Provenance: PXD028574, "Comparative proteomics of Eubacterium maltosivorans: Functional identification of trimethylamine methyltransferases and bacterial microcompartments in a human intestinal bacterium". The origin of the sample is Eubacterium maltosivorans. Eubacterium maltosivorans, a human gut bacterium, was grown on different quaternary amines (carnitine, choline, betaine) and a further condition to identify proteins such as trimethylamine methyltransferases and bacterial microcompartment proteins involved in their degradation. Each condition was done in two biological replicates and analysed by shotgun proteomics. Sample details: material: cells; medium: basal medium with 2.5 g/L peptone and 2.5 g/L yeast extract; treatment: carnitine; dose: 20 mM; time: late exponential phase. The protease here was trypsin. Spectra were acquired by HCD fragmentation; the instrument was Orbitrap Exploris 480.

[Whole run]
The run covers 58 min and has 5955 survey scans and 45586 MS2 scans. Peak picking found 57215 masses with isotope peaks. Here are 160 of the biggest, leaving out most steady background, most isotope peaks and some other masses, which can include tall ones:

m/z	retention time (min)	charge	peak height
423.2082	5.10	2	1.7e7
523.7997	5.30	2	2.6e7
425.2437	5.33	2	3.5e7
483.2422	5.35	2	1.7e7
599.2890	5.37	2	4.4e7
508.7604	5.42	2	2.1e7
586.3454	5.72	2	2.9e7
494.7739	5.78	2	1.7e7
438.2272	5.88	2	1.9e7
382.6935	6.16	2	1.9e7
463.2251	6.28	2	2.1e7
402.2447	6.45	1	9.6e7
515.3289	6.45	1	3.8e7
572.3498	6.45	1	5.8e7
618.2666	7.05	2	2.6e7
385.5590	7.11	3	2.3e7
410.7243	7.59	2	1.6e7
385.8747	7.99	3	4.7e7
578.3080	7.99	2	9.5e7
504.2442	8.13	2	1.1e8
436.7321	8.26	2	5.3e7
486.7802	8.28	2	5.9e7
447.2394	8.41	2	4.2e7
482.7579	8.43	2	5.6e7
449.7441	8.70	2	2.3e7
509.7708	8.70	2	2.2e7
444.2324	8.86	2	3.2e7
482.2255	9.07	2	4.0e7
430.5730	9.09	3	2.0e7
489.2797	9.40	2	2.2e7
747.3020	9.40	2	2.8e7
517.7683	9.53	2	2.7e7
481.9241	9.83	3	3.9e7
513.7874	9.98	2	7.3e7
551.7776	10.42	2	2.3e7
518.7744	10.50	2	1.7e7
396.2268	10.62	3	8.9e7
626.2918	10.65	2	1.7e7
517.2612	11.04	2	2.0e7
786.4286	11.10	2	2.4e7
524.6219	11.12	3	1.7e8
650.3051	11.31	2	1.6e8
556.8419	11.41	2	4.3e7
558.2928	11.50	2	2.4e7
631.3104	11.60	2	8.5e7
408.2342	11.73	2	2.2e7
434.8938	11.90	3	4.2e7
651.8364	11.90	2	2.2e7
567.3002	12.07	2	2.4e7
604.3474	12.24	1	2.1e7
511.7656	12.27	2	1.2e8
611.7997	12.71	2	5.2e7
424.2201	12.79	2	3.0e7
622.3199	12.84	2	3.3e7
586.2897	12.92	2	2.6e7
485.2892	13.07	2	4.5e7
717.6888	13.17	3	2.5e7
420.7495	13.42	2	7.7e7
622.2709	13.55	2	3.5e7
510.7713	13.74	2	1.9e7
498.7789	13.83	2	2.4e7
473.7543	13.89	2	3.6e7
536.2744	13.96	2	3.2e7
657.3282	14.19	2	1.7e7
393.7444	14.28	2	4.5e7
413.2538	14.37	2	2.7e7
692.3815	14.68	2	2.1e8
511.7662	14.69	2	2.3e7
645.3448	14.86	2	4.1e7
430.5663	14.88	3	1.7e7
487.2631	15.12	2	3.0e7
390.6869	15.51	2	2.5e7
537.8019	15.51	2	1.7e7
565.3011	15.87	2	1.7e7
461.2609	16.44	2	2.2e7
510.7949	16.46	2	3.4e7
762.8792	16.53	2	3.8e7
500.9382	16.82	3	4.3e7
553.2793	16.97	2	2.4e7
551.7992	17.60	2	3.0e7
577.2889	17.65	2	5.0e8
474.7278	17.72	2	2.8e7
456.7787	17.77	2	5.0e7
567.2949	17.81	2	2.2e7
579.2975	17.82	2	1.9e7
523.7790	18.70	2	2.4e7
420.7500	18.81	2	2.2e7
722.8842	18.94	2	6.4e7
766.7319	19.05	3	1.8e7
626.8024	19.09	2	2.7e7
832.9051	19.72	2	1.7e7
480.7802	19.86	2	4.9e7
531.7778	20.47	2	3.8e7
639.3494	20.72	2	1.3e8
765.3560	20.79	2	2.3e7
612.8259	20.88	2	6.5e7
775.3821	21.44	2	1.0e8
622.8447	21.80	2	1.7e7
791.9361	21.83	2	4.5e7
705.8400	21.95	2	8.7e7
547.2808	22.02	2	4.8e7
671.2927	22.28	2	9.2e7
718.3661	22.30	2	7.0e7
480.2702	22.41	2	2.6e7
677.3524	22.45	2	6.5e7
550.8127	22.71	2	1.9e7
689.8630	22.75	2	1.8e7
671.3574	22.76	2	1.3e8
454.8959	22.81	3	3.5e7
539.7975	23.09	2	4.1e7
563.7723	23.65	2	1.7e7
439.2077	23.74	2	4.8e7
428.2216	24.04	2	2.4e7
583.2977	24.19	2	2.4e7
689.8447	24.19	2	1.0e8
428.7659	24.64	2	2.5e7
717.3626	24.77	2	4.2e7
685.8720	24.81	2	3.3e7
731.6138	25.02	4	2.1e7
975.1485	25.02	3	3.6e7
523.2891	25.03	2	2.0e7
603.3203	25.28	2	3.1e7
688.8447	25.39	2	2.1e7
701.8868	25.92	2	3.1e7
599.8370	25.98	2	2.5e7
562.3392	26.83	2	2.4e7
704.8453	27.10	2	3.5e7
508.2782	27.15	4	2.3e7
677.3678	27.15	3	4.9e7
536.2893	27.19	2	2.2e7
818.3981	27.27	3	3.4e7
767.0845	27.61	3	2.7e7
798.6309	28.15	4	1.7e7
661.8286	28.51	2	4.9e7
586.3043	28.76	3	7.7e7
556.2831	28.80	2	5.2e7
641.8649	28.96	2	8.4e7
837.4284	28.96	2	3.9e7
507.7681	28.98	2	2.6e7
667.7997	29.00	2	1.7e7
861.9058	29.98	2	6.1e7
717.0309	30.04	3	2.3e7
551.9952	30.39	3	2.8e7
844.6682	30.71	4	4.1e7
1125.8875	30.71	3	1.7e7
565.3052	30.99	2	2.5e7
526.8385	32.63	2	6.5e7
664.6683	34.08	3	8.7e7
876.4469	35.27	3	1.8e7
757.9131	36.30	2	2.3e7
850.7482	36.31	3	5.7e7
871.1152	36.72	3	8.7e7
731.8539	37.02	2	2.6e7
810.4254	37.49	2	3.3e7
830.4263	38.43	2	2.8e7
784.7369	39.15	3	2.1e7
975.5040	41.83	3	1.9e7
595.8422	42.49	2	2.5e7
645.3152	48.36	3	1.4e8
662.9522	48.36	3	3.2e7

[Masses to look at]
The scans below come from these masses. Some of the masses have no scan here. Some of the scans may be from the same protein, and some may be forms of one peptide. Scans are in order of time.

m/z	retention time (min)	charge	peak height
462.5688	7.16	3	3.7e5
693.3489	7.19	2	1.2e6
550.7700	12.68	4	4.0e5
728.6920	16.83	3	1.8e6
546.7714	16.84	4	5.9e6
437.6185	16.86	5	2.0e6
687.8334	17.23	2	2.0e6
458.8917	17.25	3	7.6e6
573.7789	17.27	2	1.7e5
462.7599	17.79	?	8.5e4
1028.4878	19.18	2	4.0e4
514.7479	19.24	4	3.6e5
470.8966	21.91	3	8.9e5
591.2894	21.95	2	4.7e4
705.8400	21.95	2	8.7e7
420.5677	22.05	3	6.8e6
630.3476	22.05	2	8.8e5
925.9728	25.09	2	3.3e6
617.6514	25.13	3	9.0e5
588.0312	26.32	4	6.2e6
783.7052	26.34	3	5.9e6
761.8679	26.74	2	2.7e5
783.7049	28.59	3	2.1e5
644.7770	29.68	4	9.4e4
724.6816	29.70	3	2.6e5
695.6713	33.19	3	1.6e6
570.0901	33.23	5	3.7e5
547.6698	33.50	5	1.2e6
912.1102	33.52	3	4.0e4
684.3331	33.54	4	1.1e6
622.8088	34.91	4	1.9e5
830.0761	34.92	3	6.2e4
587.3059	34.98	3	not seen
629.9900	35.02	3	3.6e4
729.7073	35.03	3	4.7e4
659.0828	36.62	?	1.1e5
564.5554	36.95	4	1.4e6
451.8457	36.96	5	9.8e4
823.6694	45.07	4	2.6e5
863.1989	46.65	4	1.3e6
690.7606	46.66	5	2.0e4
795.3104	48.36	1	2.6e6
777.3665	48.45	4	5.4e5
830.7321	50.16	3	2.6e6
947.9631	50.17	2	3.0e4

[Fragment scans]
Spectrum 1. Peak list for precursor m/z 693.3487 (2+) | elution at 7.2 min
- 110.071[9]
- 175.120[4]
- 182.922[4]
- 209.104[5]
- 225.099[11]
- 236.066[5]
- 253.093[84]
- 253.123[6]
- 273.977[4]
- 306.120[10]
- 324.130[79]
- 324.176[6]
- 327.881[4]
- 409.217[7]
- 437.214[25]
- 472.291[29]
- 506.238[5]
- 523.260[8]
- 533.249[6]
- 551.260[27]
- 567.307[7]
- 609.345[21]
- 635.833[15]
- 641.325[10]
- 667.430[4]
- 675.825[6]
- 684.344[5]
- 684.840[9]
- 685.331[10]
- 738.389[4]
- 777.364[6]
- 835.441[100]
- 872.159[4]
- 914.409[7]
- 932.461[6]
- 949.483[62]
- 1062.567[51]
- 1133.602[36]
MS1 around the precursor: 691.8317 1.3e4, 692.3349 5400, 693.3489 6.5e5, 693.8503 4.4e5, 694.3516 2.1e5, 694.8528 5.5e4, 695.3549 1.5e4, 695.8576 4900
Peptide matches:
  DHALNPEHPVTR 99%
Protein: Pyruvate:ferredoxin oxidoreductase (nifJ, A0A4P9C5U9)
Ions assigned: y1 (175.12) | y4 (472.29) | y5 (609.35) | y6 (738.39) | y7 (835.44) | y8 (949.48) | y9 (1062.57) | y10 (1133.60) | y10++ (567.31) | y11++ (635.83) | b2 (253.09) | b3 (324.13) | b4 (437.21) | b5 (551.26) | b8 (914.41) | b9++ (506.24) | y7-H2O++ (409.22) | y8-NH3 (932.46) | b3-H2O (306.12) | b5-H2O (533.25) | a2 (225.10) | a5 (523.26) | precursor-H2O++ (684.34) | precursor-NH3++ (684.84) | int(HA) (209.10) | imm H (110.07)

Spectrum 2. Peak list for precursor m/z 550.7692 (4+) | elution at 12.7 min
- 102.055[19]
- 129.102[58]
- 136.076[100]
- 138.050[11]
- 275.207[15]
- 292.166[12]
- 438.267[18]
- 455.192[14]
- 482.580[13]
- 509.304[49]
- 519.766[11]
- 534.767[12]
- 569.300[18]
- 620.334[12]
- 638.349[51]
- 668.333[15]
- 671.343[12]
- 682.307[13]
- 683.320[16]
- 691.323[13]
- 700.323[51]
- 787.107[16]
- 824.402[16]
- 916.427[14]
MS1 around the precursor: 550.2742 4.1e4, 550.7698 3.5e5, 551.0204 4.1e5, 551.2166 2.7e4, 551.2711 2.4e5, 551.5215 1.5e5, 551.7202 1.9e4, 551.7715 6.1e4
Peptide matches:
  TSHEVQKVEVM(ox)DYEAYKK 99%
Protein: Pyruvate:ferredoxin oxidoreductase (nifJ, A0A4P9C5U9)
Ions assigned: y2 (275.21) | y3 (438.27) | y4 (509.30) | y5 (638.35) | y7 (916.43) | y16+++ (671.34) | b4 (455.19) | b6 (682.31) | b9++ (519.77) | b10++ (569.30) | b12++ (700.32) | y1-H2O (129.10) | y5-H2O (620.33) | b12-H2O++ (691.32) | precursor-CH4SO++++ (534.77) | int(YK) (292.17) | imm E (102.06) | imm Y (136.08)

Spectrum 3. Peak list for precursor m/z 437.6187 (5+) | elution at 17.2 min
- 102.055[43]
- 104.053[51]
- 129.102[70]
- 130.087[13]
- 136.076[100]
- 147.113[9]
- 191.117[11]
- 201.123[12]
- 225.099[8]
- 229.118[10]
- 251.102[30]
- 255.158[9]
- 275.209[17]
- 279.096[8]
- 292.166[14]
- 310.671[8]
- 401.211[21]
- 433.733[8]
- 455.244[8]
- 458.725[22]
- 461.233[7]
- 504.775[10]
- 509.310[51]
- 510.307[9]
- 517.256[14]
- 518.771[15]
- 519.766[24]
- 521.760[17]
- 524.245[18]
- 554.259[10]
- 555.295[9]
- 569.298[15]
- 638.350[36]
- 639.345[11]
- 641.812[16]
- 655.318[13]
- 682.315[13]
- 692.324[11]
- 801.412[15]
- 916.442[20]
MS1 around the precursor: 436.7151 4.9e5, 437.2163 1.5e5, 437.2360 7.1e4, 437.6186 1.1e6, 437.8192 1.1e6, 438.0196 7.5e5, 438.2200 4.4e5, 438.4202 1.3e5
Relative to scan 2, this peptide measures about 15.99 Da lighter. Shared peaks include that scan's b6, b9++, b10++, y2, y4, y5 and y7. Shifted by that mass, divided by the ion's charge: scan 2's b12++ to 692.32.
Peptide matches:
  TSHEVQKVEVMDYEAYKK 99%
Protein: Pyruvate:ferredoxin oxidoreductase (nifJ, A0A4P9C5U9)
Ions assigned: y1 (147.11) | y2 (275.21) | y4 (509.31) | y4++ (255.16) | y5 (638.35) | y6 (801.41) | y6++ (401.21) | y7 (916.44) | y7++ (458.73) | y8++ (524.25) | b5 (554.26) | b6 (682.32) | b8++ (455.24) | b9++ (519.77) | b10++ (569.30) | b12++ (692.32) | y1-H2O (129.10) | y1-NH3 (130.09) | y5-H2O++ (310.67) | int(EV-CO) (201.12) | int(SH) (225.10) | int(EV) (229.12) | int(DY-CO) (251.10) | int(DY) (279.10) | int(YK) (292.17) | imm E (102.06) | imm M (104.05) | imm Y (136.08)

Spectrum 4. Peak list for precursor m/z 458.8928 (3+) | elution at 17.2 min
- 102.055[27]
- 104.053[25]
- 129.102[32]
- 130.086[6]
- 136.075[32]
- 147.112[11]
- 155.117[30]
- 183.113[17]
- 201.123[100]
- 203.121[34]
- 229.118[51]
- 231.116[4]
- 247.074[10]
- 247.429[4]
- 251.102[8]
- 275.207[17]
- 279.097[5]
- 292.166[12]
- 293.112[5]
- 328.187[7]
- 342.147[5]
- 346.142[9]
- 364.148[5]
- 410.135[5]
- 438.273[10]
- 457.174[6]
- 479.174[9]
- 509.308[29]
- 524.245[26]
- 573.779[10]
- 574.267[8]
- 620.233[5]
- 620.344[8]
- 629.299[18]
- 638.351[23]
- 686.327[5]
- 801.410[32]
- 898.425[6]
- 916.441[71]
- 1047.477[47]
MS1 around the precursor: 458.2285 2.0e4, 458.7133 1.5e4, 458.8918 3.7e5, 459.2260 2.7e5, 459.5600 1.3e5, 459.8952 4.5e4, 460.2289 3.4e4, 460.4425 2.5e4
Against scan 3, this peptide measures about 809.40 Da lighter. Shared peaks include scan 3's y1, y2, y4, y5, y6, y7 and y8++.
Peptide matches:
  VEVMDYEAYKK 99%
Protein: Pyruvate:ferredoxin oxidoreductase (nifJ, A0A4P9C5U9)
Ions assigned: y1 (147.11) | y2 (275.21) | y3 (438.27) | y4 (509.31) | y5 (638.35) | y6 (801.41) | y7 (916.44) | y8 (1047.48) | y8++ (524.25) | y9++ (573.78) | b2 (229.12) | b3 (328.19) | y1-H2O (129.10) | y1-NH3 (130.09) | y5-H2O (620.34) | y7-H2O (898.43) | y10-H2O++ (629.30) | a2 (201.12) | int(VM-CO) (203.12) | int(VM) (231.12) | int(MD) (247.07) | int(DY-CO) (251.10) | int(DY) (279.10) | int(YK) (292.17) | int(YE) (293.11) | int(VMD) (346.14) | int(YEA) (364.15) | int(MDY) (410.14) | int(DYEA) (479.17) | imm E (102.06) | imm M (104.05) | imm Y (136.08)

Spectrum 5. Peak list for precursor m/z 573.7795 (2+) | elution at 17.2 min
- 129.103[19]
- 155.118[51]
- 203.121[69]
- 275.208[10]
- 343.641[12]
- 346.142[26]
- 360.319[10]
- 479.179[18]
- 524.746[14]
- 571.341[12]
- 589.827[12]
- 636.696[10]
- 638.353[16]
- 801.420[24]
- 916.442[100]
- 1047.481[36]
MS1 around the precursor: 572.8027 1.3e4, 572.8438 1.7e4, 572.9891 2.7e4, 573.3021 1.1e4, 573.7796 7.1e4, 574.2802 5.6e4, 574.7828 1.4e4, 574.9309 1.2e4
Relative to scan 4, this peptide measures about 228.11 Da lighter. The two peak together, so the shorter may have broken off the longer in the ion source. Recurring here: that scan's y2, y5, y6, y7 and y8.
Peptide matches:
  VMDYEAYKK 99%
Protein: Pyruvate:ferredoxin oxidoreductase (nifJ, A0A4P9C5U9)
Ions assigned: y2 (275.21) | y5 (638.35) | y6 (801.42) | y7 (916.44) | y8 (1047.48) | b3 (346.14) | y1-H2O (129.10) | a2 (203.12) | int(DYEA) (479.18)

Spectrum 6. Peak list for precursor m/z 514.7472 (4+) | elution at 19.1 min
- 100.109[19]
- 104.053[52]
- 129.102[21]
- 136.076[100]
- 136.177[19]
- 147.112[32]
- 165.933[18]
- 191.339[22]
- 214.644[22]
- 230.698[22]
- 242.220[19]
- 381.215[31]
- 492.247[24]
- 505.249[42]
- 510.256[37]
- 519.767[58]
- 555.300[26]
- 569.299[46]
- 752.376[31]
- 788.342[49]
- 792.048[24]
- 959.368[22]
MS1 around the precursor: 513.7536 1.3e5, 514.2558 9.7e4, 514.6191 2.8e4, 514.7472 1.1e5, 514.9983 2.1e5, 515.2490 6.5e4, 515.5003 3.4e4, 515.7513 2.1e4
Relative to scan 3, the neutral mass is about 128.10 Da lighter. The peaks in common include scan 3's b9++, b10++ and y1. Shifted by that mass: scan 3's y4 to 381.22 (y3 here), y5 to 510.26 (y4 here), y7 to 788.34 (y6 here).
Peptide matches:
  TSHEVQKVEVMDYEAYK 90%
Protein: Pyruvate:ferredoxin oxidoreductase (nifJ, A0A4P9C5U9)
Ions assigned: y1 (147.11) | y3 (381.22) | y4 (510.26) | y6 (788.34) | b9++ (519.77) | b10++ (569.30) | y1-H2O (129.10) | y4-H2O (492.25) | imm M (104.05) | imm Y (136.08)

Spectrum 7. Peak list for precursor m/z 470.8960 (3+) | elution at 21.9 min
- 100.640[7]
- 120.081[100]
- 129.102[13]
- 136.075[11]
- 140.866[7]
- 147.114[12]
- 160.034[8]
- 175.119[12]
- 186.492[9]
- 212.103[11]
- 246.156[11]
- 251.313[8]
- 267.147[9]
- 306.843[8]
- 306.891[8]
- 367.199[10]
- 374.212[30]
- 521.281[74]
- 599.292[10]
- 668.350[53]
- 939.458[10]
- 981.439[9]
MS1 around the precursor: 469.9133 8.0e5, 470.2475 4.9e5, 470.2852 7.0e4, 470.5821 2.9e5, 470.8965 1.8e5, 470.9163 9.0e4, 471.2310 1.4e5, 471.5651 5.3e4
Peptide matches:
  GTAQNGDVFFQAR 99%
Protein: Pyruvate:ferredoxin oxidoreductase (nifJ, A0A4P9C5U9)
Ions assigned: y1 (175.12) | y2 (246.16) | y3 (374.21) | y4 (521.28) | y5 (668.35) | y8 (939.46) | b3-H2O (212.10) | imm F (120.08)

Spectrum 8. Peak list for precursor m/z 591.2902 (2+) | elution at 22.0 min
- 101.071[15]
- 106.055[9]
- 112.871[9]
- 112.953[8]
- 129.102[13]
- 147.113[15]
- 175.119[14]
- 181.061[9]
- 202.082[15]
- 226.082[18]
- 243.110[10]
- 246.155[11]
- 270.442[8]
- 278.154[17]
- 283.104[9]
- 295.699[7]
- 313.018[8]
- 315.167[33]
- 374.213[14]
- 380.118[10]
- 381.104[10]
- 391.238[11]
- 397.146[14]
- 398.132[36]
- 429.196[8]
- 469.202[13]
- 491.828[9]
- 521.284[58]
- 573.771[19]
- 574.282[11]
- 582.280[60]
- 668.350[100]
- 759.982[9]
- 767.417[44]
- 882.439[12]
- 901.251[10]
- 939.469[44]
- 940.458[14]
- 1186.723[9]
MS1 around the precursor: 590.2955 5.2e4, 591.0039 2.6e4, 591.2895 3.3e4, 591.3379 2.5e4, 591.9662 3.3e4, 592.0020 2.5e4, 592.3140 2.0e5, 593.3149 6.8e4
Relative to scan 7, the neutral mass is about 229.10 Da lighter. Shared peaks include that scan's y1, y2, y3, y4, y5 and y8.
Peptide matches:
  QNGDVFFQAR 99%
Protein: Pyruvate:ferredoxin oxidoreductase (nifJ, A0A4P9C5U9)
Ions assigned: y1 (175.12) | y2 (246.16) | y3 (374.21) | y4 (521.28) | y5 (668.35) | y6 (767.42) | y7 (882.44) | y8 (939.47) | b2 (243.11) | b2-NH3 (226.08) | b3-NH3 (283.10) | b4-H2O (397.15) | b4-NH3 (398.13) | a1 (101.07) | precursor-H2O++ (582.28)

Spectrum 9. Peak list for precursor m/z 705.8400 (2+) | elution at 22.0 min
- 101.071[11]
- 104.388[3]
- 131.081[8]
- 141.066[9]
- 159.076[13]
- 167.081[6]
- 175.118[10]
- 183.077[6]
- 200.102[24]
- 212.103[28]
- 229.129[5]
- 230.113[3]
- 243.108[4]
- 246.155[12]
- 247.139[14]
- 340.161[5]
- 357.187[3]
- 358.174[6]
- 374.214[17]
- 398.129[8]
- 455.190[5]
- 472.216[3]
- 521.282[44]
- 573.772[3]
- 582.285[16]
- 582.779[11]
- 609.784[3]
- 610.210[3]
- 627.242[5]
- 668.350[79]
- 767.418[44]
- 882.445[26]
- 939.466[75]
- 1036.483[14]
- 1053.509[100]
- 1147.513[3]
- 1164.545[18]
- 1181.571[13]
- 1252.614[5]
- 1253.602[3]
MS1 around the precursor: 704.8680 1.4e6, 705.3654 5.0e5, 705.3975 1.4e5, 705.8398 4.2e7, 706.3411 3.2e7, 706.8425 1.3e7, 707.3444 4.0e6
Same neutral mass as scan 7, at another charge and at about the same time. Shared peaks include scan 7's y1, y2, y3, y4, y5 and y8.
Peptide matches:
  GTAQNGDVFFQAR 99%
Protein: Pyruvate:ferredoxin oxidoreductase (nifJ, A0A4P9C5U9)
Ions assigned: y1 (175.12) | y2 (246.16) | y3 (374.21) | y4 (521.28) | y5 (668.35) | y6 (767.42) | y7 (882.45) | y8 (939.47) | y9 (1053.51) | y10 (1181.57) | y11 (1252.61) | b2 (159.08) | b3 (230.11) | b4 (358.17) | b5 (472.22) | y2-NH3 (229.13) | y3-NH3 (357.19) | y9-NH3 (1036.48) | y10-NH3 (1164.55) | y10-H2O++ (582.29) | y10-NH3++ (582.78) | b2-H2O (141.07) | b3-H2O (212.10) | b4-H2O (340.16) | b5-NH3 (455.19) | b7-NH3 (627.24) | b11-H2O (1147.51) | a2 (131.08) | int(AQ) (200.10) | int(QN) (243.11) | imm Q (101.07)

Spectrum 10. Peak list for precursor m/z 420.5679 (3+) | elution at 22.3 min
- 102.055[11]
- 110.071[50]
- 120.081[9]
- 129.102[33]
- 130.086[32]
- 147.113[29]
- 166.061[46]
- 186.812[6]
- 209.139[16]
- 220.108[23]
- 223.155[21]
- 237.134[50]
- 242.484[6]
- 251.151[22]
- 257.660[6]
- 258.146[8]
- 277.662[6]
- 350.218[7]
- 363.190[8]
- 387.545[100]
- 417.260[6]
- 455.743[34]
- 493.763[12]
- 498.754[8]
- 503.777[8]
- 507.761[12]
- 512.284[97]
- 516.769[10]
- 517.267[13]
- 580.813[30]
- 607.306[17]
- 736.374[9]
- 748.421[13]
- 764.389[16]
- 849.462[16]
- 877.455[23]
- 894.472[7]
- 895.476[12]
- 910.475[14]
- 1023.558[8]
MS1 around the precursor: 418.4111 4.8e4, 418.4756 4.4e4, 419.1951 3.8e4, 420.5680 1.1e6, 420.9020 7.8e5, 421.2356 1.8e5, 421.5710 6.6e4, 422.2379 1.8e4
Peptide matches:
  VHLFRPFSEK 99%
Protein: Pyruvate:ferredoxin oxidoreductase (nifJ, A0A4P9C5U9)
Ions assigned: y1 (147.11) | y3 (363.19) | y5 (607.31) | y7 (910.48) | y7++ (455.74) | y8 (1023.56) | y8++ (512.28) | y9++ (580.81) | y9+++ (387.55) | b2 (237.13) | b3 (350.22) | y1-H2O (129.10) | y1-NH3 (130.09) | y2-H2O (258.15) | a2 (209.14) | int(HL-CO) (223.16) | int(HL) (251.15) | int(LFR) (417.26) | imm E (102.06) | imm H (110.07) | imm F (120.08)

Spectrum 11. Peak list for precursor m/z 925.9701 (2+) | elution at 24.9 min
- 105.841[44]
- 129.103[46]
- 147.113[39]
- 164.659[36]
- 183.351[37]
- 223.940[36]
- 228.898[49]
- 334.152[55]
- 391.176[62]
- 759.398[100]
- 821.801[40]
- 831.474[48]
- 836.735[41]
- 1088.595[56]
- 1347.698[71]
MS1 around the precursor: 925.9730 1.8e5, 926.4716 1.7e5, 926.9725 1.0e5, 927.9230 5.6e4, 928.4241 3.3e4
Peptide matches:
  FWGLGSDGTVGANKNSIK 90%
Protein: Pyruvate:ferredoxin oxidoreductase (nifJ, A0A4P9C5U9)
Ions assigned: y1 (147.11) | y8 (831.47) | y11 (1088.60) | y14 (1347.70) | y16++ (759.40) | b2 (334.15) | b3 (391.18) | y1-H2O (129.10)

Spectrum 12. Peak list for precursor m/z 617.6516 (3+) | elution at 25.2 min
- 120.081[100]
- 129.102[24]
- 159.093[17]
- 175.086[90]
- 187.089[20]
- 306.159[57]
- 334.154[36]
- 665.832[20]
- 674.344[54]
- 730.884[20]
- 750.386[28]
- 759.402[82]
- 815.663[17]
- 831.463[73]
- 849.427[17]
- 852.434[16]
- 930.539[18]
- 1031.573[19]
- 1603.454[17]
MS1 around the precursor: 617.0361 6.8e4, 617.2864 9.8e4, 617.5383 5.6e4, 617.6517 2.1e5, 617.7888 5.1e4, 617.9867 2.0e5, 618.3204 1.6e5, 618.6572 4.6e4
The same neutral mass as scan 11, in a different charge state and at about the same time. Recurring here: that scan's b2, y8 and y16++.
Peptide matches:
  FWGLGSDGTVGANKNSIK 90%
Protein: Pyruvate:ferredoxin oxidoreductase (nifJ, A0A4P9C5U9)
Ions assigned: y8 (831.46) | y9 (930.54) | y10 (1031.57) | y14++ (674.34) | y15++ (730.88) | y16++ (759.40) | y17++ (852.43) | b2 (334.15) | y1-H2O (129.10) | y14-NH3++ (665.83) | y16-H2O++ (750.39) | a2 (306.16) | imm F (120.08) | imm W (159.09)

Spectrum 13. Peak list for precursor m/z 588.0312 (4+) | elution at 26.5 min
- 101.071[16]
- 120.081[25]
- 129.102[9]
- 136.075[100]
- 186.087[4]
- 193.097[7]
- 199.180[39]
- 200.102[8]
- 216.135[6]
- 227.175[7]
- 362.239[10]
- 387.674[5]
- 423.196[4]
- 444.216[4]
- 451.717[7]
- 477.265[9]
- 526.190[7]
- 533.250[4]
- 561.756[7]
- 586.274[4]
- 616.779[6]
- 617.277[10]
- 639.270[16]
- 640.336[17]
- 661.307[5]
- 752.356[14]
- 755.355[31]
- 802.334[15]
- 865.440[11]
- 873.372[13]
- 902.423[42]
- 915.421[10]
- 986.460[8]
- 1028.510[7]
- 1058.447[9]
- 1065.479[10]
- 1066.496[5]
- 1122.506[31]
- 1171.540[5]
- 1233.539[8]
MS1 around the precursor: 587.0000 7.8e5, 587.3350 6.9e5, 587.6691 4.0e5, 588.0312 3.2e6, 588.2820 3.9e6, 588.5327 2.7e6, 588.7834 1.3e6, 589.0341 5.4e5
Peptide matches:
  IIGDHTDLYAQGYFDYDSKK 99%
Protein: Pyruvate:ferredoxin oxidoreductase (nifJ, A0A4P9C5U9)
Ions assigned: y3 (362.24) | y4 (477.27) | y5 (640.34) | y6 (755.36) | y7 (902.42) | y7++ (451.72) | y8 (1065.48) | y8++ (533.25) | y9 (1122.51) | y9++ (561.76) | y11++ (661.31) | b2 (227.18) | b7 (752.36) | b8 (865.44) | b9 (1028.51) | y1-H2O (129.10) | y10-NH3 (1233.54) | y10-H2O++ (616.78) | y10-NH3++ (617.28) | a2 (199.18) | int(QG) (186.09) | int(AQ) (200.10) | int(SK) (216.14) | int(IGDH) (423.20) | imm Q (101.07) | imm F (120.08) | imm Y (136.08)

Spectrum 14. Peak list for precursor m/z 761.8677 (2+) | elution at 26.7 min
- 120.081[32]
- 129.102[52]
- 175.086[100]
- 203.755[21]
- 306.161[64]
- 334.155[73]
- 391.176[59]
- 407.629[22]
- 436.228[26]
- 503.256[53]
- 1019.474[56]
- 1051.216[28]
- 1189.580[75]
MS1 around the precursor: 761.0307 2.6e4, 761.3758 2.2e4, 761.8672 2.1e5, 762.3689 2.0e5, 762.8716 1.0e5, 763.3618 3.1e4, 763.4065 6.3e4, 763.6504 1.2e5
Against scan 11, this peptide measures about 328.20 Da lighter. Shared peaks include that scan's b2 and b3. Moved by the same mass: scan 11's y14 to 1019.47 (y11 here).
Peptide matches:
  FWGLGSDGTVGANKN 90%
Protein: Pyruvate:ferredoxin oxidoreductase (nifJ, A0A4P9C5U9)
Ions assigned: y5 (503.26) | y11 (1019.47) | y13 (1189.58) | b2 (334.16) | b3 (391.18) | a2 (306.16) | imm F (120.08)

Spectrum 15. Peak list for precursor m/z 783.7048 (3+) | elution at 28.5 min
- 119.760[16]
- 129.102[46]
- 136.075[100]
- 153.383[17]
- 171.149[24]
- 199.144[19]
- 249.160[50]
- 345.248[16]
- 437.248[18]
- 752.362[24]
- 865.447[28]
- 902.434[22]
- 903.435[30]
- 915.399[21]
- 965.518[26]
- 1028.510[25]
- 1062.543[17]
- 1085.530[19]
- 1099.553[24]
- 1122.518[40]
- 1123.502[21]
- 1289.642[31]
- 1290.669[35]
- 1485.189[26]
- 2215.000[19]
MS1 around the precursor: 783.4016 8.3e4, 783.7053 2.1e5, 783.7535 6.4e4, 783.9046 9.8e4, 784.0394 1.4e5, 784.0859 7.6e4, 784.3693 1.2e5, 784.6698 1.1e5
Same neutral mass as scan 13, in a different charge state, but 2 min later. Shared peaks include scan 13's b7, b8, b9, y7 and y9.
Peptide matches:
  IIGDHTDLYAQGYFDYDSKK 90%
Protein: Pyruvate:ferredoxin oxidoreductase (nifJ, A0A4P9C5U9)
Ions assigned: y7 (902.43) | y9 (1122.52) | b7 (752.36) | b8 (865.45) | b9 (1028.51) | b10 (1099.55) | y1-H2O (129.10) | imm Y (136.08)

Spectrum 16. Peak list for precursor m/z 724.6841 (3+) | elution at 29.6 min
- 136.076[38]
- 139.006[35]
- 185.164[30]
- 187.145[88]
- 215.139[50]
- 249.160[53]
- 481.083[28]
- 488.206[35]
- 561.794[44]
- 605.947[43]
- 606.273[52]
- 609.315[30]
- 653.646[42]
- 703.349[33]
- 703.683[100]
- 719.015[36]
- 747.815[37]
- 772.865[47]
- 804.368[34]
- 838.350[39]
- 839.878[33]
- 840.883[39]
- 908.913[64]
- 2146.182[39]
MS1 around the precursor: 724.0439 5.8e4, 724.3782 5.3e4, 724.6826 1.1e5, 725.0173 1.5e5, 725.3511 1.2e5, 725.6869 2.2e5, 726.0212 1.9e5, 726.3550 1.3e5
Peptide matches:
  TLAAHALSIFGDHGDVM(ox)AC(pam)R 35%
  something unlisted 65%
Protein: Pyruvate:ferredoxin oxidoreductase (nifJ, A0A4P9C5U9), if the peptide is right
Ions assigned: y7 (838.35) | y8++ (488.21) | y13++ (747.82) | y14++ (804.37) | y15++ (839.88) | b2 (215.14) | a2 (187.15) | precursor-CH4SO+++ (703.35) | precursor-NH3+++ (719.02)

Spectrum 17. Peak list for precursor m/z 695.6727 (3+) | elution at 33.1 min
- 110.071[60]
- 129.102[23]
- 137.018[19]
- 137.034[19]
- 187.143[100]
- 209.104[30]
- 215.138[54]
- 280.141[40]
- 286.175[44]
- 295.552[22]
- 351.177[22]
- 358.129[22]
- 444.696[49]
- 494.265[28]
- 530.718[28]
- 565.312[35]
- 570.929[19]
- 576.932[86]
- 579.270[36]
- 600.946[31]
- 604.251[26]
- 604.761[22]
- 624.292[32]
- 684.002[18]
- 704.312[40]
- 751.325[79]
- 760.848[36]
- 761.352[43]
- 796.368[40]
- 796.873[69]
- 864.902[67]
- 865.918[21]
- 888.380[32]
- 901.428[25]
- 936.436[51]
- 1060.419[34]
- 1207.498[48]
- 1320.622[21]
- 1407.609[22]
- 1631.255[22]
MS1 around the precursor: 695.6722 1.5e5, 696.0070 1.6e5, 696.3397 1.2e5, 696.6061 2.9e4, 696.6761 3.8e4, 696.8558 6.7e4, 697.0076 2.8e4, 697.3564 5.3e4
Peptide matches:
  TLAAHALSIFGDHGDVMACR 99%
Protein: Pyruvate:ferredoxin oxidoreductase (nifJ, A0A4P9C5U9)
Ions assigned: y5 (579.27) | y7 (751.33) | y8 (888.38) | y8++ (444.70) | y10 (1060.42) | y10++ (530.72) | y11 (1207.50) | y11++ (604.25) | y13 (1407.61) | y13++ (704.31) | y14++ (760.85) | y15++ (796.37) | y16++ (864.90) | y18+++ (624.29) | b2 (215.14) | b3 (286.18) | b5 (494.27) | b6 (565.31) | a2 (187.14) | int(AH) (209.10) | int(AAH) (280.14) | int(AAHA) (351.18) | imm H (110.07) | y14++ iso1 (761.35) | y15++ iso1 (796.87)

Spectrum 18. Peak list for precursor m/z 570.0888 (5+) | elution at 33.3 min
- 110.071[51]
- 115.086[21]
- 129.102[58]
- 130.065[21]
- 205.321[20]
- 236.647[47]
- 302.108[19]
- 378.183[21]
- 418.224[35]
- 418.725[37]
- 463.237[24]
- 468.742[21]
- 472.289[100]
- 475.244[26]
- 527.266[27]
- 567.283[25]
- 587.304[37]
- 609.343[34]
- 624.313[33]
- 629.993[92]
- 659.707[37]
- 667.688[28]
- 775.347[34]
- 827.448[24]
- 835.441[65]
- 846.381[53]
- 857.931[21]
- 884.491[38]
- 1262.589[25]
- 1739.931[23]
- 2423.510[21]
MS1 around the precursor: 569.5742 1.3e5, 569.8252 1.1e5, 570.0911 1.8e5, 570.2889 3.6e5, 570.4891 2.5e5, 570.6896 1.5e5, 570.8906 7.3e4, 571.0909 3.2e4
Compared with scan 1, this peptide measures about 1460.72 Da heavier. Shared peaks include that scan's y4, y5 and y7.
Peptide matches:
  KMVDWDAIQAFRDHALNPEHPVTR 90%
Protein: Pyruvate:ferredoxin oxidoreductase (nifJ, A0A4P9C5U9)
Ions assigned: y4 (472.29) | y4++ (236.65) | y5 (609.34) | y7 (835.44) | y7++ (418.22) | y8++ (475.24) | y15+++ (587.30) | y16+++ (629.99) | y17+++ (667.69) | b6 (775.35) | b7 (846.38) | imm H (110.07) | y7++ iso1 (418.73)

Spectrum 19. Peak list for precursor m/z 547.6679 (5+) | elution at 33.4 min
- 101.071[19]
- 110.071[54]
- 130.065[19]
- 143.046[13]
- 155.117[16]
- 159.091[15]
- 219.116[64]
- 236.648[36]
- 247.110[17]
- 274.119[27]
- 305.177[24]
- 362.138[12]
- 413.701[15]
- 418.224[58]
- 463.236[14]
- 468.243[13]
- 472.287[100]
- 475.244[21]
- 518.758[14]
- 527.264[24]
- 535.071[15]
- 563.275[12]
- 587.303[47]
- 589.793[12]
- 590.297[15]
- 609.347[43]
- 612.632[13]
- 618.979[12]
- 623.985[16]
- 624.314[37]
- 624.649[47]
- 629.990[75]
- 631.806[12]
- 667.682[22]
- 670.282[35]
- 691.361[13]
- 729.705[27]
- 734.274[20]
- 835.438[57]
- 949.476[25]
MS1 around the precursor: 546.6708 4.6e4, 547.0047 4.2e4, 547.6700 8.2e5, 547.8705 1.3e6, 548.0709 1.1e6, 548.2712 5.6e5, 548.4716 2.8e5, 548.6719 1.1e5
Against scan 18, this peptide measures about 112.10 Da lighter. The peaks in common include scan 18's y4++, y5, y7, y7++, y8++, y15+++, y16+++ and y17+++. Shifted by that mass: that scan's b7 to 734.27 (b6 here).
Peptide matches:
  M(ox)VDWDAIQAFRDHALNPEHPVTR 99%
Protein: Pyruvate:ferredoxin oxidoreductase (nifJ, A0A4P9C5U9)
Ions assigned: y4 (472.29) | y4++ (236.65) | y5 (609.35) | y5++ (305.18) | y7 (835.44) | y7++ (418.22) | y8 (949.48) | y8++ (475.24) | y15+++ (587.30) | y16+++ (629.99) | y17+++ (667.68) | y18+++ (691.36) | y19+++ (729.71) | b2 (247.11) | b3 (362.14) | b6 (734.27) | b6-CH4SO (670.28) | a2 (219.12) | imm Q (101.07) | imm H (110.07) | imm W (159.09)

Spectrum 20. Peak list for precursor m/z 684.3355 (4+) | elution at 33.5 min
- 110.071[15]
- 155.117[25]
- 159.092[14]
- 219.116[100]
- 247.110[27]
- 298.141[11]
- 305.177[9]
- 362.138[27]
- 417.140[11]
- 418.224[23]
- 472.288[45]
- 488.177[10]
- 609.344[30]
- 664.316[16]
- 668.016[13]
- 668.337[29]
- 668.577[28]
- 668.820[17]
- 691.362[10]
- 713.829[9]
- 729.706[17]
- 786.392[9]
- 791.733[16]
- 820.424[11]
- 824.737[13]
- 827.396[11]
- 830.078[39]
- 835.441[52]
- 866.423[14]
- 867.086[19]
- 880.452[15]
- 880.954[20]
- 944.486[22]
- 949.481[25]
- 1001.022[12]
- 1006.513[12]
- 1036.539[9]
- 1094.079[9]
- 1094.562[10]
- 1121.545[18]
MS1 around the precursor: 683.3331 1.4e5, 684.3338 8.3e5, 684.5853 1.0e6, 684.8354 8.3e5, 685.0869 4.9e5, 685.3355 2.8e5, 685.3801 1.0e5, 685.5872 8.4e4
Same neutral mass as scan 19, at another charge and at about the same time. Shared peaks include that scan's y4, y5, y5++, y7, y7++, y8, y18+++ and y19+++.
Peptide matches:
  M(ox)VDWDAIQAFRDHALNPEHPVTR 99%
Protein: Pyruvate:ferredoxin oxidoreductase (nifJ, A0A4P9C5U9)
Ions assigned: y4 (472.29) | y5 (609.34) | y5++ (305.18) | y7 (835.44) | y7++ (418.22) | y8 (949.48) | y15++ (880.45) | y16++ (944.49) | y17++ (1001.02) | y18++ (1036.54) | y18+++ (691.36) | y19+++ (729.71) | y20+++ (791.73) | y21+++ (830.08) | b2 (247.11) | b3 (362.14) | b3-CH4SO (298.14) | a2 (219.12) | precursor-CH4SO++++ (668.34) | int(DWD) (417.14) | int(DWDA) (488.18) | imm H (110.07) | imm W (159.09) | y15++ iso1 (880.95)

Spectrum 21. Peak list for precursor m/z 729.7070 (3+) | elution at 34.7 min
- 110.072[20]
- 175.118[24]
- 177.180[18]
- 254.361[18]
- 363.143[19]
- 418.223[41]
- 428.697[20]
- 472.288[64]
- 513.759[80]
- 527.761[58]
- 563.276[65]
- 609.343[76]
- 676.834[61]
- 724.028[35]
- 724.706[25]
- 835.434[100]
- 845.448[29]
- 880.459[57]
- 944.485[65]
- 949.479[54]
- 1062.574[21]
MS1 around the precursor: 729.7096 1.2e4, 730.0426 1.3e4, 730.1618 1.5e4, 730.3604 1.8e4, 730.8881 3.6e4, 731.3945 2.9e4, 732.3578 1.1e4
Relative to scan 18, this peptide measures about 659.31 Da lighter. Recurring here: scan 18's y4, y5, y7 and y7++.
Peptide matches:
  DAIQAFRDHALNPEHPVTR 99%
Protein: Pyruvate:ferredoxin oxidoreductase (nifJ, A0A4P9C5U9)
Ions assigned: y1 (175.12) | y4 (472.29) | y5 (609.34) | y7 (835.43) | y7++ (418.22) | y8 (949.48) | y9 (1062.57) | y15++ (880.46) | y16++ (944.49) | b9++ (527.76) | b10++ (563.28) | b12++ (676.83) | precursor-NH3+++ (724.03) | imm H (110.07)

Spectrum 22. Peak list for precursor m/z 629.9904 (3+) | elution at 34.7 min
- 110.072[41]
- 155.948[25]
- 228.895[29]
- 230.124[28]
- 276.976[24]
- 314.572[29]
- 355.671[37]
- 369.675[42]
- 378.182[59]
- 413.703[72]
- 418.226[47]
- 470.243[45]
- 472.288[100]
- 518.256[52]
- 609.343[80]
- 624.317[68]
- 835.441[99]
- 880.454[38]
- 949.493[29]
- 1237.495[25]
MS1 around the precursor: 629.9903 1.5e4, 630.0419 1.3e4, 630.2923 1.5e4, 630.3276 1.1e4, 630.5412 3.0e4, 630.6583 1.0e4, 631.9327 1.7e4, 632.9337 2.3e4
Against scan 21, this peptide measures about 299.15 Da lighter. The two peak together, so the shorter may have broken off the longer in the ion source. The peaks in common include that scan's y4, y5, y7, y7++, y8 and y15++. Shifted by that mass, divided by the ion's charge: that scan's b9++ to 378.18 (b6++ here), b10++ to 413.70 (b7++ here).
Peptide matches:
  QAFRDHALNPEHPVTR 90%
Protein: Pyruvate:ferredoxin oxidoreductase (nifJ, A0A4P9C5U9)
Ions assigned: y4 (472.29) | y5 (609.34) | y7 (835.44) | y7++ (418.23) | y8 (949.49) | y15++ (880.45) | b6++ (378.18) | b7++ (413.70) | b8++ (470.24) | b6-NH3++ (369.68) | b9-H2O++ (518.26) | precursor-NH3+++ (624.32) | imm H (110.07)

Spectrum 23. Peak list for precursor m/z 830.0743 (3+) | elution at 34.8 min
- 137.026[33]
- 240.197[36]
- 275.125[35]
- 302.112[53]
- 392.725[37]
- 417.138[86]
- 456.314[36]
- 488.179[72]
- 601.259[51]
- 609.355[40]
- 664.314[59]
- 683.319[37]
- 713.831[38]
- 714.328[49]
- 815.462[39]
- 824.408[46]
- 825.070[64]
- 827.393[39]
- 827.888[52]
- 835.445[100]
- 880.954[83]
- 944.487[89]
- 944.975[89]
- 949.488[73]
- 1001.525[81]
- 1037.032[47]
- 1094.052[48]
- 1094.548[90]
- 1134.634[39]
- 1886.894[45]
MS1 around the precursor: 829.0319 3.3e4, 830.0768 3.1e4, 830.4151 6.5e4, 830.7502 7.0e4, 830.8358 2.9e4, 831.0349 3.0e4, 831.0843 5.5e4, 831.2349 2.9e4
Relative to scan 21, the neutral mass is about 301.10 Da heavier. Recurring here: that scan's y5, y7, y8 and y16++. Moved by the same mass, divided by the ion's charge: scan 21's b10++ to 713.83 (b12++ here), b12++ to 827.39 (b14++ here).
Peptide matches:
  DWDAIQAFRDHALNPEHPVTR 90%
Protein: Pyruvate:ferredoxin oxidoreductase (nifJ, A0A4P9C5U9)
Ions assigned: y5 (609.36) | y7 (835.45) | y8 (949.49) | y16++ (944.49) | y19++ (1094.05) | b2 (302.11) | b3 (417.14) | b4 (488.18) | b5 (601.26) | b12++ (713.83) | b14++ (827.39) | precursor-NH3+++ (824.41) | b12++ iso1 (714.33) | b14++ iso1 (827.89) | y19++ iso1 (1094.55)

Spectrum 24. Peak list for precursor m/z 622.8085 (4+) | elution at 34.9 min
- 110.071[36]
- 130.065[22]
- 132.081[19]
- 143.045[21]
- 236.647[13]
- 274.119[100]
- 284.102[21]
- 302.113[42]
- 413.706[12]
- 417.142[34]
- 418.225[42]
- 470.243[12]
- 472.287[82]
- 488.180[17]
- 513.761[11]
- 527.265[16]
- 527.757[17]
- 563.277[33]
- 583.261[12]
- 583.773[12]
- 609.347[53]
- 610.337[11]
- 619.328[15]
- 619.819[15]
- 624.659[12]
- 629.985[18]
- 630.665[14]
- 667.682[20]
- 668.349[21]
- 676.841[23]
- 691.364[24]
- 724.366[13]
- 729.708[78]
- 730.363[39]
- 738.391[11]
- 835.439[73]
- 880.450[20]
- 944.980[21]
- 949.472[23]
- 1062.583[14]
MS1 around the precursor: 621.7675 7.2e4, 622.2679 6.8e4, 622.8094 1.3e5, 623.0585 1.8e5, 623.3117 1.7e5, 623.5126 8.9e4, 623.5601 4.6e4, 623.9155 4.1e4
The same neutral mass as scan 23, at another charge and at about the same time. The peaks in common include that scan's b2, b3, b4, y5, y7 and y8.
Peptide matches:
  DWDAIQAFRDHALNPEHPVTR 99%
Protein: Pyruvate:ferredoxin oxidoreductase (nifJ, A0A4P9C5U9)
Ions assigned: y4 (472.29) | y4++ (236.65) | y5 (609.35) | y6 (738.39) | y7 (835.44) | y7++ (418.23) | y8 (949.47) | y9 (1062.58) | y15++ (880.45) | y16+++ (629.99) | y17+++ (667.68) | y18+++ (691.36) | y19+++ (729.71) | b2 (302.11) | b3 (417.14) | b4 (488.18) | b2-H2O (284.10) | b5-H2O (583.26) | a2 (274.12) | imm H (110.07)

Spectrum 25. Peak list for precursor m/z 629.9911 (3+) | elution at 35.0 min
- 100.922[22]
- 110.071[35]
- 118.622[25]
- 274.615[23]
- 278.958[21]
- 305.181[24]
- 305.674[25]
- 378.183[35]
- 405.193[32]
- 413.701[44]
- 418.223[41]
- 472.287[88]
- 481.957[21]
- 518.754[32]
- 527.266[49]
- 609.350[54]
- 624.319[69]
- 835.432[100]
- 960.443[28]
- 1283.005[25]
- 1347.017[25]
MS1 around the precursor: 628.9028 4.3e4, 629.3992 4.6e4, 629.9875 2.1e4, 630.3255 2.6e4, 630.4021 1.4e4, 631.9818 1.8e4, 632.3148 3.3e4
Same precursor as scan 22 and at about the same time. Recurring here: scan 22's b6++, b7++, y4, y5, y7 and y7++.
Peptide matches:
  QAFRDHALNPEHPVTR 90%
Protein: Pyruvate:ferredoxin oxidoreductase (nifJ, A0A4P9C5U9)
Ions assigned: y4 (472.29) | y5 (609.35) | y5++ (305.18) | y7 (835.43) | y7++ (418.22) | b6++ (378.18) | b7++ (413.70) | b9++ (527.27) | b7-NH3++ (405.19) | b9-NH3++ (518.75) | precursor-NH3+++ (624.32) | imm H (110.07)

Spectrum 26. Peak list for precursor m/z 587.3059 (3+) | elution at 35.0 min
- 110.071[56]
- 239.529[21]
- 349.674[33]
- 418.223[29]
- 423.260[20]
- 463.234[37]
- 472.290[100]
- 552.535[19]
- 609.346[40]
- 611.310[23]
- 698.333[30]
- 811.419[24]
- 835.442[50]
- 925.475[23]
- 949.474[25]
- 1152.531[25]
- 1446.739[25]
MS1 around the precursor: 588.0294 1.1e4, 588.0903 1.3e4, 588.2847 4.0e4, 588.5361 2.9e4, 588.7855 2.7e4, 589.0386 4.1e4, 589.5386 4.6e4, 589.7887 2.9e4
Compared with scan 22, the neutral mass is about 128.05 Da lighter. Shared peaks include scan 22's y4, y5, y7, y7++ and y8. Shifted by that mass, divided by the ion's charge: scan 22's b7++ to 349.67 (b6++ here).
Peptide matches:
  AFRDHALNPEHPVTR 90%
Protein: Pyruvate:ferredoxin oxidoreductase (nifJ, A0A4P9C5U9)
Ions assigned: y4 (472.29) | y5 (609.35) | y7 (835.44) | y7++ (418.22) | y8 (949.47) | b6 (698.33) | b6++ (349.67) | b7 (811.42) | b8 (925.48) | b8++ (463.23) | imm H (110.07)

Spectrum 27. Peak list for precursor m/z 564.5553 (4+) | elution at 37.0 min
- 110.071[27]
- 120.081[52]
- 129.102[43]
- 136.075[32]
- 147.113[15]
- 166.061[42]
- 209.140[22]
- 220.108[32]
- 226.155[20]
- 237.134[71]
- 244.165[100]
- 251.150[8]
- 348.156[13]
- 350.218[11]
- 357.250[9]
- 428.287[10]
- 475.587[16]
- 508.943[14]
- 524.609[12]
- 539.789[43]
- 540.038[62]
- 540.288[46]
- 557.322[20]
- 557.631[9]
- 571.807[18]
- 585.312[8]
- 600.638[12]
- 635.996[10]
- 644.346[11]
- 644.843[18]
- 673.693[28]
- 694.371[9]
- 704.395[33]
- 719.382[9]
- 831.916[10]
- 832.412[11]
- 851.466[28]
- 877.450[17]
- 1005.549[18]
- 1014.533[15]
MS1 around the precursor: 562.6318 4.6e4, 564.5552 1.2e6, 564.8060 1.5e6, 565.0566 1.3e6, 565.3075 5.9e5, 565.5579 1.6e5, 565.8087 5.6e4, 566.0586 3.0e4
Against scan 10, this peptide measures about 995.51 Da heavier. Shared peaks include that scan's b2, b3 and y1. Moved by the same mass, divided by the ion's charge: scan 10's y9+++ to 719.38 (y17+++ here).
Peptide matches:
  VHLFRPFSEKYFFEALPK 99%
Protein: Pyruvate:ferredoxin oxidoreductase (nifJ, A0A4P9C5U9)
Ions assigned: y1 (147.11) | y2 (244.17) | y3 (357.25) | y4 (428.29) | y5 (557.32) | y6 (704.40) | y7 (851.47) | y8 (1014.53) | y9++ (571.81) | y15+++ (636.00) | y16+++ (673.69) | y17+++ (719.38) | y17++++ (539.79) | b2 (237.13) | b3 (350.22) | y1-H2O (129.10) | y2-H2O (226.16) | a2 (209.14) | int(HL) (251.15) | int(FEA) (348.16) | imm H (110.07) | imm F (120.08) | imm Y (136.08) | y17++++ iso1 (540.04) | y17++++ iso2 (540.29)

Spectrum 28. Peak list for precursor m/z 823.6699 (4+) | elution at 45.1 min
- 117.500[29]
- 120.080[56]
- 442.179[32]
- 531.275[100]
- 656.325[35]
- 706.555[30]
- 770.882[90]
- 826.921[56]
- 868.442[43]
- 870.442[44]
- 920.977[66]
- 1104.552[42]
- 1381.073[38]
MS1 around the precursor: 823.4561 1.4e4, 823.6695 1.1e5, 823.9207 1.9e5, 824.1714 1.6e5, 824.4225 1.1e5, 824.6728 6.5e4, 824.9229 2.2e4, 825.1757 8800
Peptide matches:
  DKFTIGIVDDVTFTSLEVTDNIHTVPEGTK 60%
  something unlisted 40%
Protein: Pyruvate:ferredoxin oxidoreductase (nifJ, A0A4P9C5U9), if the peptide is right
Ions assigned: y5 (531.28) | y8 (868.44) | y12++ (656.33) | y15++ (826.92) | y16++ (870.44) | y17++ (920.98) | b10 (1104.55) | imm F (120.08)

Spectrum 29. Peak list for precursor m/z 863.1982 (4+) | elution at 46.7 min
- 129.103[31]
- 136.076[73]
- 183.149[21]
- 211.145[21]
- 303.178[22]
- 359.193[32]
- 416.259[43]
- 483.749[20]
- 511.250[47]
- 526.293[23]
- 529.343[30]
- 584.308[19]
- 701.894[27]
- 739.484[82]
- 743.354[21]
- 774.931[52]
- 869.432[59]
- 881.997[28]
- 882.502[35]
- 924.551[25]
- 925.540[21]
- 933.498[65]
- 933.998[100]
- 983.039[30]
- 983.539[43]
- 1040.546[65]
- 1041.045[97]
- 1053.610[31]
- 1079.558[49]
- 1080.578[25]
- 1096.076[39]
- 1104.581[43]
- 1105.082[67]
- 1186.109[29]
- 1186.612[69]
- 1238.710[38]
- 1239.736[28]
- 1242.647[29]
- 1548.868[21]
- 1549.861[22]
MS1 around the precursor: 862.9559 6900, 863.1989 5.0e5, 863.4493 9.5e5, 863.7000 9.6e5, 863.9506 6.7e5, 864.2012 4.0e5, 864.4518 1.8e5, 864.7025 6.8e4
Peptide matches:
  TKEPGALGDPLYQDVCTIFYGKENAPLIIAGR 99%
Protein: Pyruvate:ferredoxin oxidoreductase (nifJ, A0A4P9C5U9)
Ions assigned: y3 (303.18) | y4 (416.26) | y5 (529.34) | y7 (739.48) | y9 (924.55) | y10 (1053.61) | y12 (1238.71) | y14 (1548.87) | y14++ (774.93) | y16++ (882.00) | y17++ (933.50) | y18++ (983.04) | y19++ (1040.55) | y20++ (1104.58) | y21++ (1186.11) | b3 (359.19) | b6 (584.31) | b9 (869.43) | b10++ (483.75) | b11 (1079.56) | b12 (1242.65) | b14++ (743.35) | y20-NH3++ (1096.08) | int(PL-CO) (183.15) | int(PL) (211.15) | int(PGALGD) (511.25) | imm Y (136.08) | y16++ iso1 (882.50) | y17++ iso1 (934.00) | y18++ iso1 (983.54) | y19++ iso1 (1041.05) | y20++ iso1 (1105.08) | y21++ iso1 (1186.61) | y14 iso1 (1549.86)

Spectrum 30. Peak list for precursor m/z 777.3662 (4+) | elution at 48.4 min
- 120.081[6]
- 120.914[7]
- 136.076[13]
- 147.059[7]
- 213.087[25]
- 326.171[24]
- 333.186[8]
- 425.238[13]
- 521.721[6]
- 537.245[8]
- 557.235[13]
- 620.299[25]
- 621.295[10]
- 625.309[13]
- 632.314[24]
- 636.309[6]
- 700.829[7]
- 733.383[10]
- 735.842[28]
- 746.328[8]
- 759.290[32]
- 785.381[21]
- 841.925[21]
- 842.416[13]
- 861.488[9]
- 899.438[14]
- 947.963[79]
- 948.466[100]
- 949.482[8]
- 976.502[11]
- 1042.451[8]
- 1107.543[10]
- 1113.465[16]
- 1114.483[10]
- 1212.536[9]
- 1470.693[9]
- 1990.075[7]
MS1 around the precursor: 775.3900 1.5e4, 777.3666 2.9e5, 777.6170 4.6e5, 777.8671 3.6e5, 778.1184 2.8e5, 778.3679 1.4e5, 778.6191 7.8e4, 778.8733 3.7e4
Peptide matches:
  EAC(pam)NKFYDAVPDIVAEYMDKISAETGR 70%
  something unlisted 30%
Protein: Pyruvate:ferredoxin oxidoreductase (nifJ, A0A4P9C5U9), if the peptide is right
Ions assigned: y3 (333.19) | y6 (620.30) | y7 (733.38) | y8 (861.49) | y9 (976.50) | y9+++ (326.17) | y10 (1107.54) | y13 (1470.69) | y13++ (735.84) | y14++ (785.38) | y15++ (841.93) | y16++ (899.44) | y17++ (947.96) | y17+++ (632.31) | b8++ (521.72) | b9 (1113.47) | b9++ (557.24) | b10 (1212.54) | b6-H2O (746.33) | b19-H2O++ (1114.48) | int(PD) (213.09) | int(VPDI) (425.24) | imm F (120.08) | imm Y (136.08) | y17++ iso1 (948.47)

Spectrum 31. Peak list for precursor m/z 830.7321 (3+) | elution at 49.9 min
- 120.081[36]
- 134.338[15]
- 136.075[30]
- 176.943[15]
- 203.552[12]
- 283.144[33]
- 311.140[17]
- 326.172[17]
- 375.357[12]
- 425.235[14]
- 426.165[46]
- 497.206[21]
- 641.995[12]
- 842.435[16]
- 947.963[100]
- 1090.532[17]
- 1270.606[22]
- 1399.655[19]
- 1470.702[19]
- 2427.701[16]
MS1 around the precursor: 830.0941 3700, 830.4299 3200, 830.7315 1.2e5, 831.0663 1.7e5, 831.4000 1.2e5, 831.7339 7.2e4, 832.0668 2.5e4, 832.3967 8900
Peptide matches:
  FYDAVPDIVAEYMDKISAETGR 90%
Protein: Pyruvate:ferredoxin oxidoreductase (nifJ, A0A4P9C5U9)
Ions assigned: y11 (1270.61) | y12 (1399.66) | y13 (1470.70) | y17++ (947.96) | y20++ (1090.53) | b2 (311.14) | b3 (426.17) | b4 (497.21) | a2 (283.14) | int(PDI) (326.17) | imm F (120.08) | imm Y (136.08)

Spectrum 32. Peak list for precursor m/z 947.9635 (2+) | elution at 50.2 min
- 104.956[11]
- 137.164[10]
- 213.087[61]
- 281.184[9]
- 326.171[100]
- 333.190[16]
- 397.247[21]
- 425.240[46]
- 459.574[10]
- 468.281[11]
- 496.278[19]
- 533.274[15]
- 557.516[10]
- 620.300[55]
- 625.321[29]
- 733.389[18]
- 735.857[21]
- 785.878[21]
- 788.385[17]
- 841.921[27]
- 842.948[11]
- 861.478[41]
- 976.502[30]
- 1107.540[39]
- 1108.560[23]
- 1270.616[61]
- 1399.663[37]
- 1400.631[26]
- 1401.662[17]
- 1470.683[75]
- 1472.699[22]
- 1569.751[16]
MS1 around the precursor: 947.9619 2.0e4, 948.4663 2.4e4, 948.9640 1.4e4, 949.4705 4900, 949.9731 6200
Against scan 31, the neutral mass is about 595.26 Da lighter. The two peak together, so the shorter may have broken off the longer in the ion source. The peaks in common include that scan's y11, y12 and y13.
Peptide matches:
  PDIVAEYMDKISAETGR 99%
Protein: Pyruvate:ferredoxin oxidoreductase (nifJ, A0A4P9C5U9)
Ions assigned: y3 (333.19) | y5 (533.27) | y6 (620.30) | y7 (733.39) | y8 (861.48) | y9 (976.50) | y10 (1107.54) | y11 (1270.62) | y12 (1399.66) | y13 (1470.68) | y13++ (735.86) | y14 (1569.75) | y15++ (841.92) | b2 (213.09) | b3 (326.17) | b4 (425.24) | b5 (496.28) | b6 (625.32) | b7 (788.39) | a4 (397.25) | a5 (468.28)

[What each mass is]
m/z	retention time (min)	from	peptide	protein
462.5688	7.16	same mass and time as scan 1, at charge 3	DHALNPEHPVTR	nifJ
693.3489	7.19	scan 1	DHALNPEHPVTR	nifJ
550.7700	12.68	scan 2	TSHEVQKVEVM(ox)DYEAYKK	nifJ
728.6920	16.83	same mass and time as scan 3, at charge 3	TSHEVQKVEVMDYEAYKK	nifJ
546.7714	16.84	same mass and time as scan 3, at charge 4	TSHEVQKVEVMDYEAYKK	nifJ
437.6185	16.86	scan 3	TSHEVQKVEVMDYEAYKK	nifJ
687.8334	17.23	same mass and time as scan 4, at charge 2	VEVMDYEAYKK	nifJ
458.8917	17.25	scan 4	VEVMDYEAYKK	nifJ
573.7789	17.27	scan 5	VMDYEAYKK	nifJ
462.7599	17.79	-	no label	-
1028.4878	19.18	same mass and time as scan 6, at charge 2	TSHEVQKVEVMDYEAYK	nifJ
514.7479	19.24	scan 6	TSHEVQKVEVMDYEAYK	nifJ
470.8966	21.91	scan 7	GTAQNGDVFFQAR	nifJ
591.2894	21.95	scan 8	QNGDVFFQAR	nifJ
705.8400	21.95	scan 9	GTAQNGDVFFQAR	nifJ
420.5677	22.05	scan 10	VHLFRPFSEK	nifJ
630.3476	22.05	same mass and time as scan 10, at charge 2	VHLFRPFSEK	nifJ
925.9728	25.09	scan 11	FWGLGSDGTVGANKNSIK	nifJ
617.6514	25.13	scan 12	FWGLGSDGTVGANKNSIK	nifJ
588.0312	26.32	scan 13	IIGDHTDLYAQGYFDYDSKK	nifJ
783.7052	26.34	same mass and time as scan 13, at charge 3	IIGDHTDLYAQGYFDYDSKK	nifJ
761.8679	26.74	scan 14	FWGLGSDGTVGANKN	nifJ
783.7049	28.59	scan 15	IIGDHTDLYAQGYFDYDSKK	nifJ
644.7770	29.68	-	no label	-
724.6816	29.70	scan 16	TLAAHALSIFGDHGDVM(ox)AC(pam)R (only a guess)	nifJ, if the peptide is right
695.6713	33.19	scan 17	TLAAHALSIFGDHGDVMACR	nifJ
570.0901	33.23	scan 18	KMVDWDAIQAFRDHALNPEHPVTR	nifJ
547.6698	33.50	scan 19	M(ox)VDWDAIQAFRDHALNPEHPVTR	nifJ
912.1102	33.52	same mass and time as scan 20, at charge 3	M(ox)VDWDAIQAFRDHALNPEHPVTR	nifJ
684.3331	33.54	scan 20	M(ox)VDWDAIQAFRDHALNPEHPVTR	nifJ
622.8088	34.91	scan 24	DWDAIQAFRDHALNPEHPVTR	nifJ
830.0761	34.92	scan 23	DWDAIQAFRDHALNPEHPVTR	nifJ
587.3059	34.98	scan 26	AFRDHALNPEHPVTR	nifJ
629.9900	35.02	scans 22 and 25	QAFRDHALNPEHPVTR	nifJ
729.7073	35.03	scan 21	DAIQAFRDHALNPEHPVTR	nifJ
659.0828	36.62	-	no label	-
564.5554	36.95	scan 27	VHLFRPFSEKYFFEALPK	nifJ
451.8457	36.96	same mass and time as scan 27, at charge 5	VHLFRPFSEKYFFEALPK	nifJ
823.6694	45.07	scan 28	DKFTIGIVDDVTFTSLEVTDNIHTVPEGTK (uncertain)	nifJ, if the peptide is right
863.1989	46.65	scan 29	TKEPGALGDPLYQDVCTIFYGKENAPLIIAGR	nifJ
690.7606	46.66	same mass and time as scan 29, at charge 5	TKEPGALGDPLYQDVCTIFYGKENAPLIIAGR	nifJ
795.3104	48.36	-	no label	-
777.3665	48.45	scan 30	EAC(pam)NKFYDAVPDIVAEYMDKISAETGR (uncertain)	nifJ, if the peptide is right
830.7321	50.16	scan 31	FYDAVPDIVAEYMDKISAETGR	nifJ
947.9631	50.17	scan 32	PDIVAEYMDKISAETGR	nifJ

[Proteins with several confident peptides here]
- Scans 1, 2, 3, 4, 5, 6, 7, 8, 9, 10, 11, 12, 13, 14, 15, 17, 18, 19, 20, 21, 22, 23, 24, 25, 26, 27, 29, 31 and 32: 22 peptides of Pyruvate:ferredoxin oxidoreductase (nifJ, A0A4P9C5U9). These scans cover residues 115-134, 176-229, 235-256, 302-319, 330-361 and 421-458 of its 1178 residues. Scans 16, 28 and 30 may belong here too.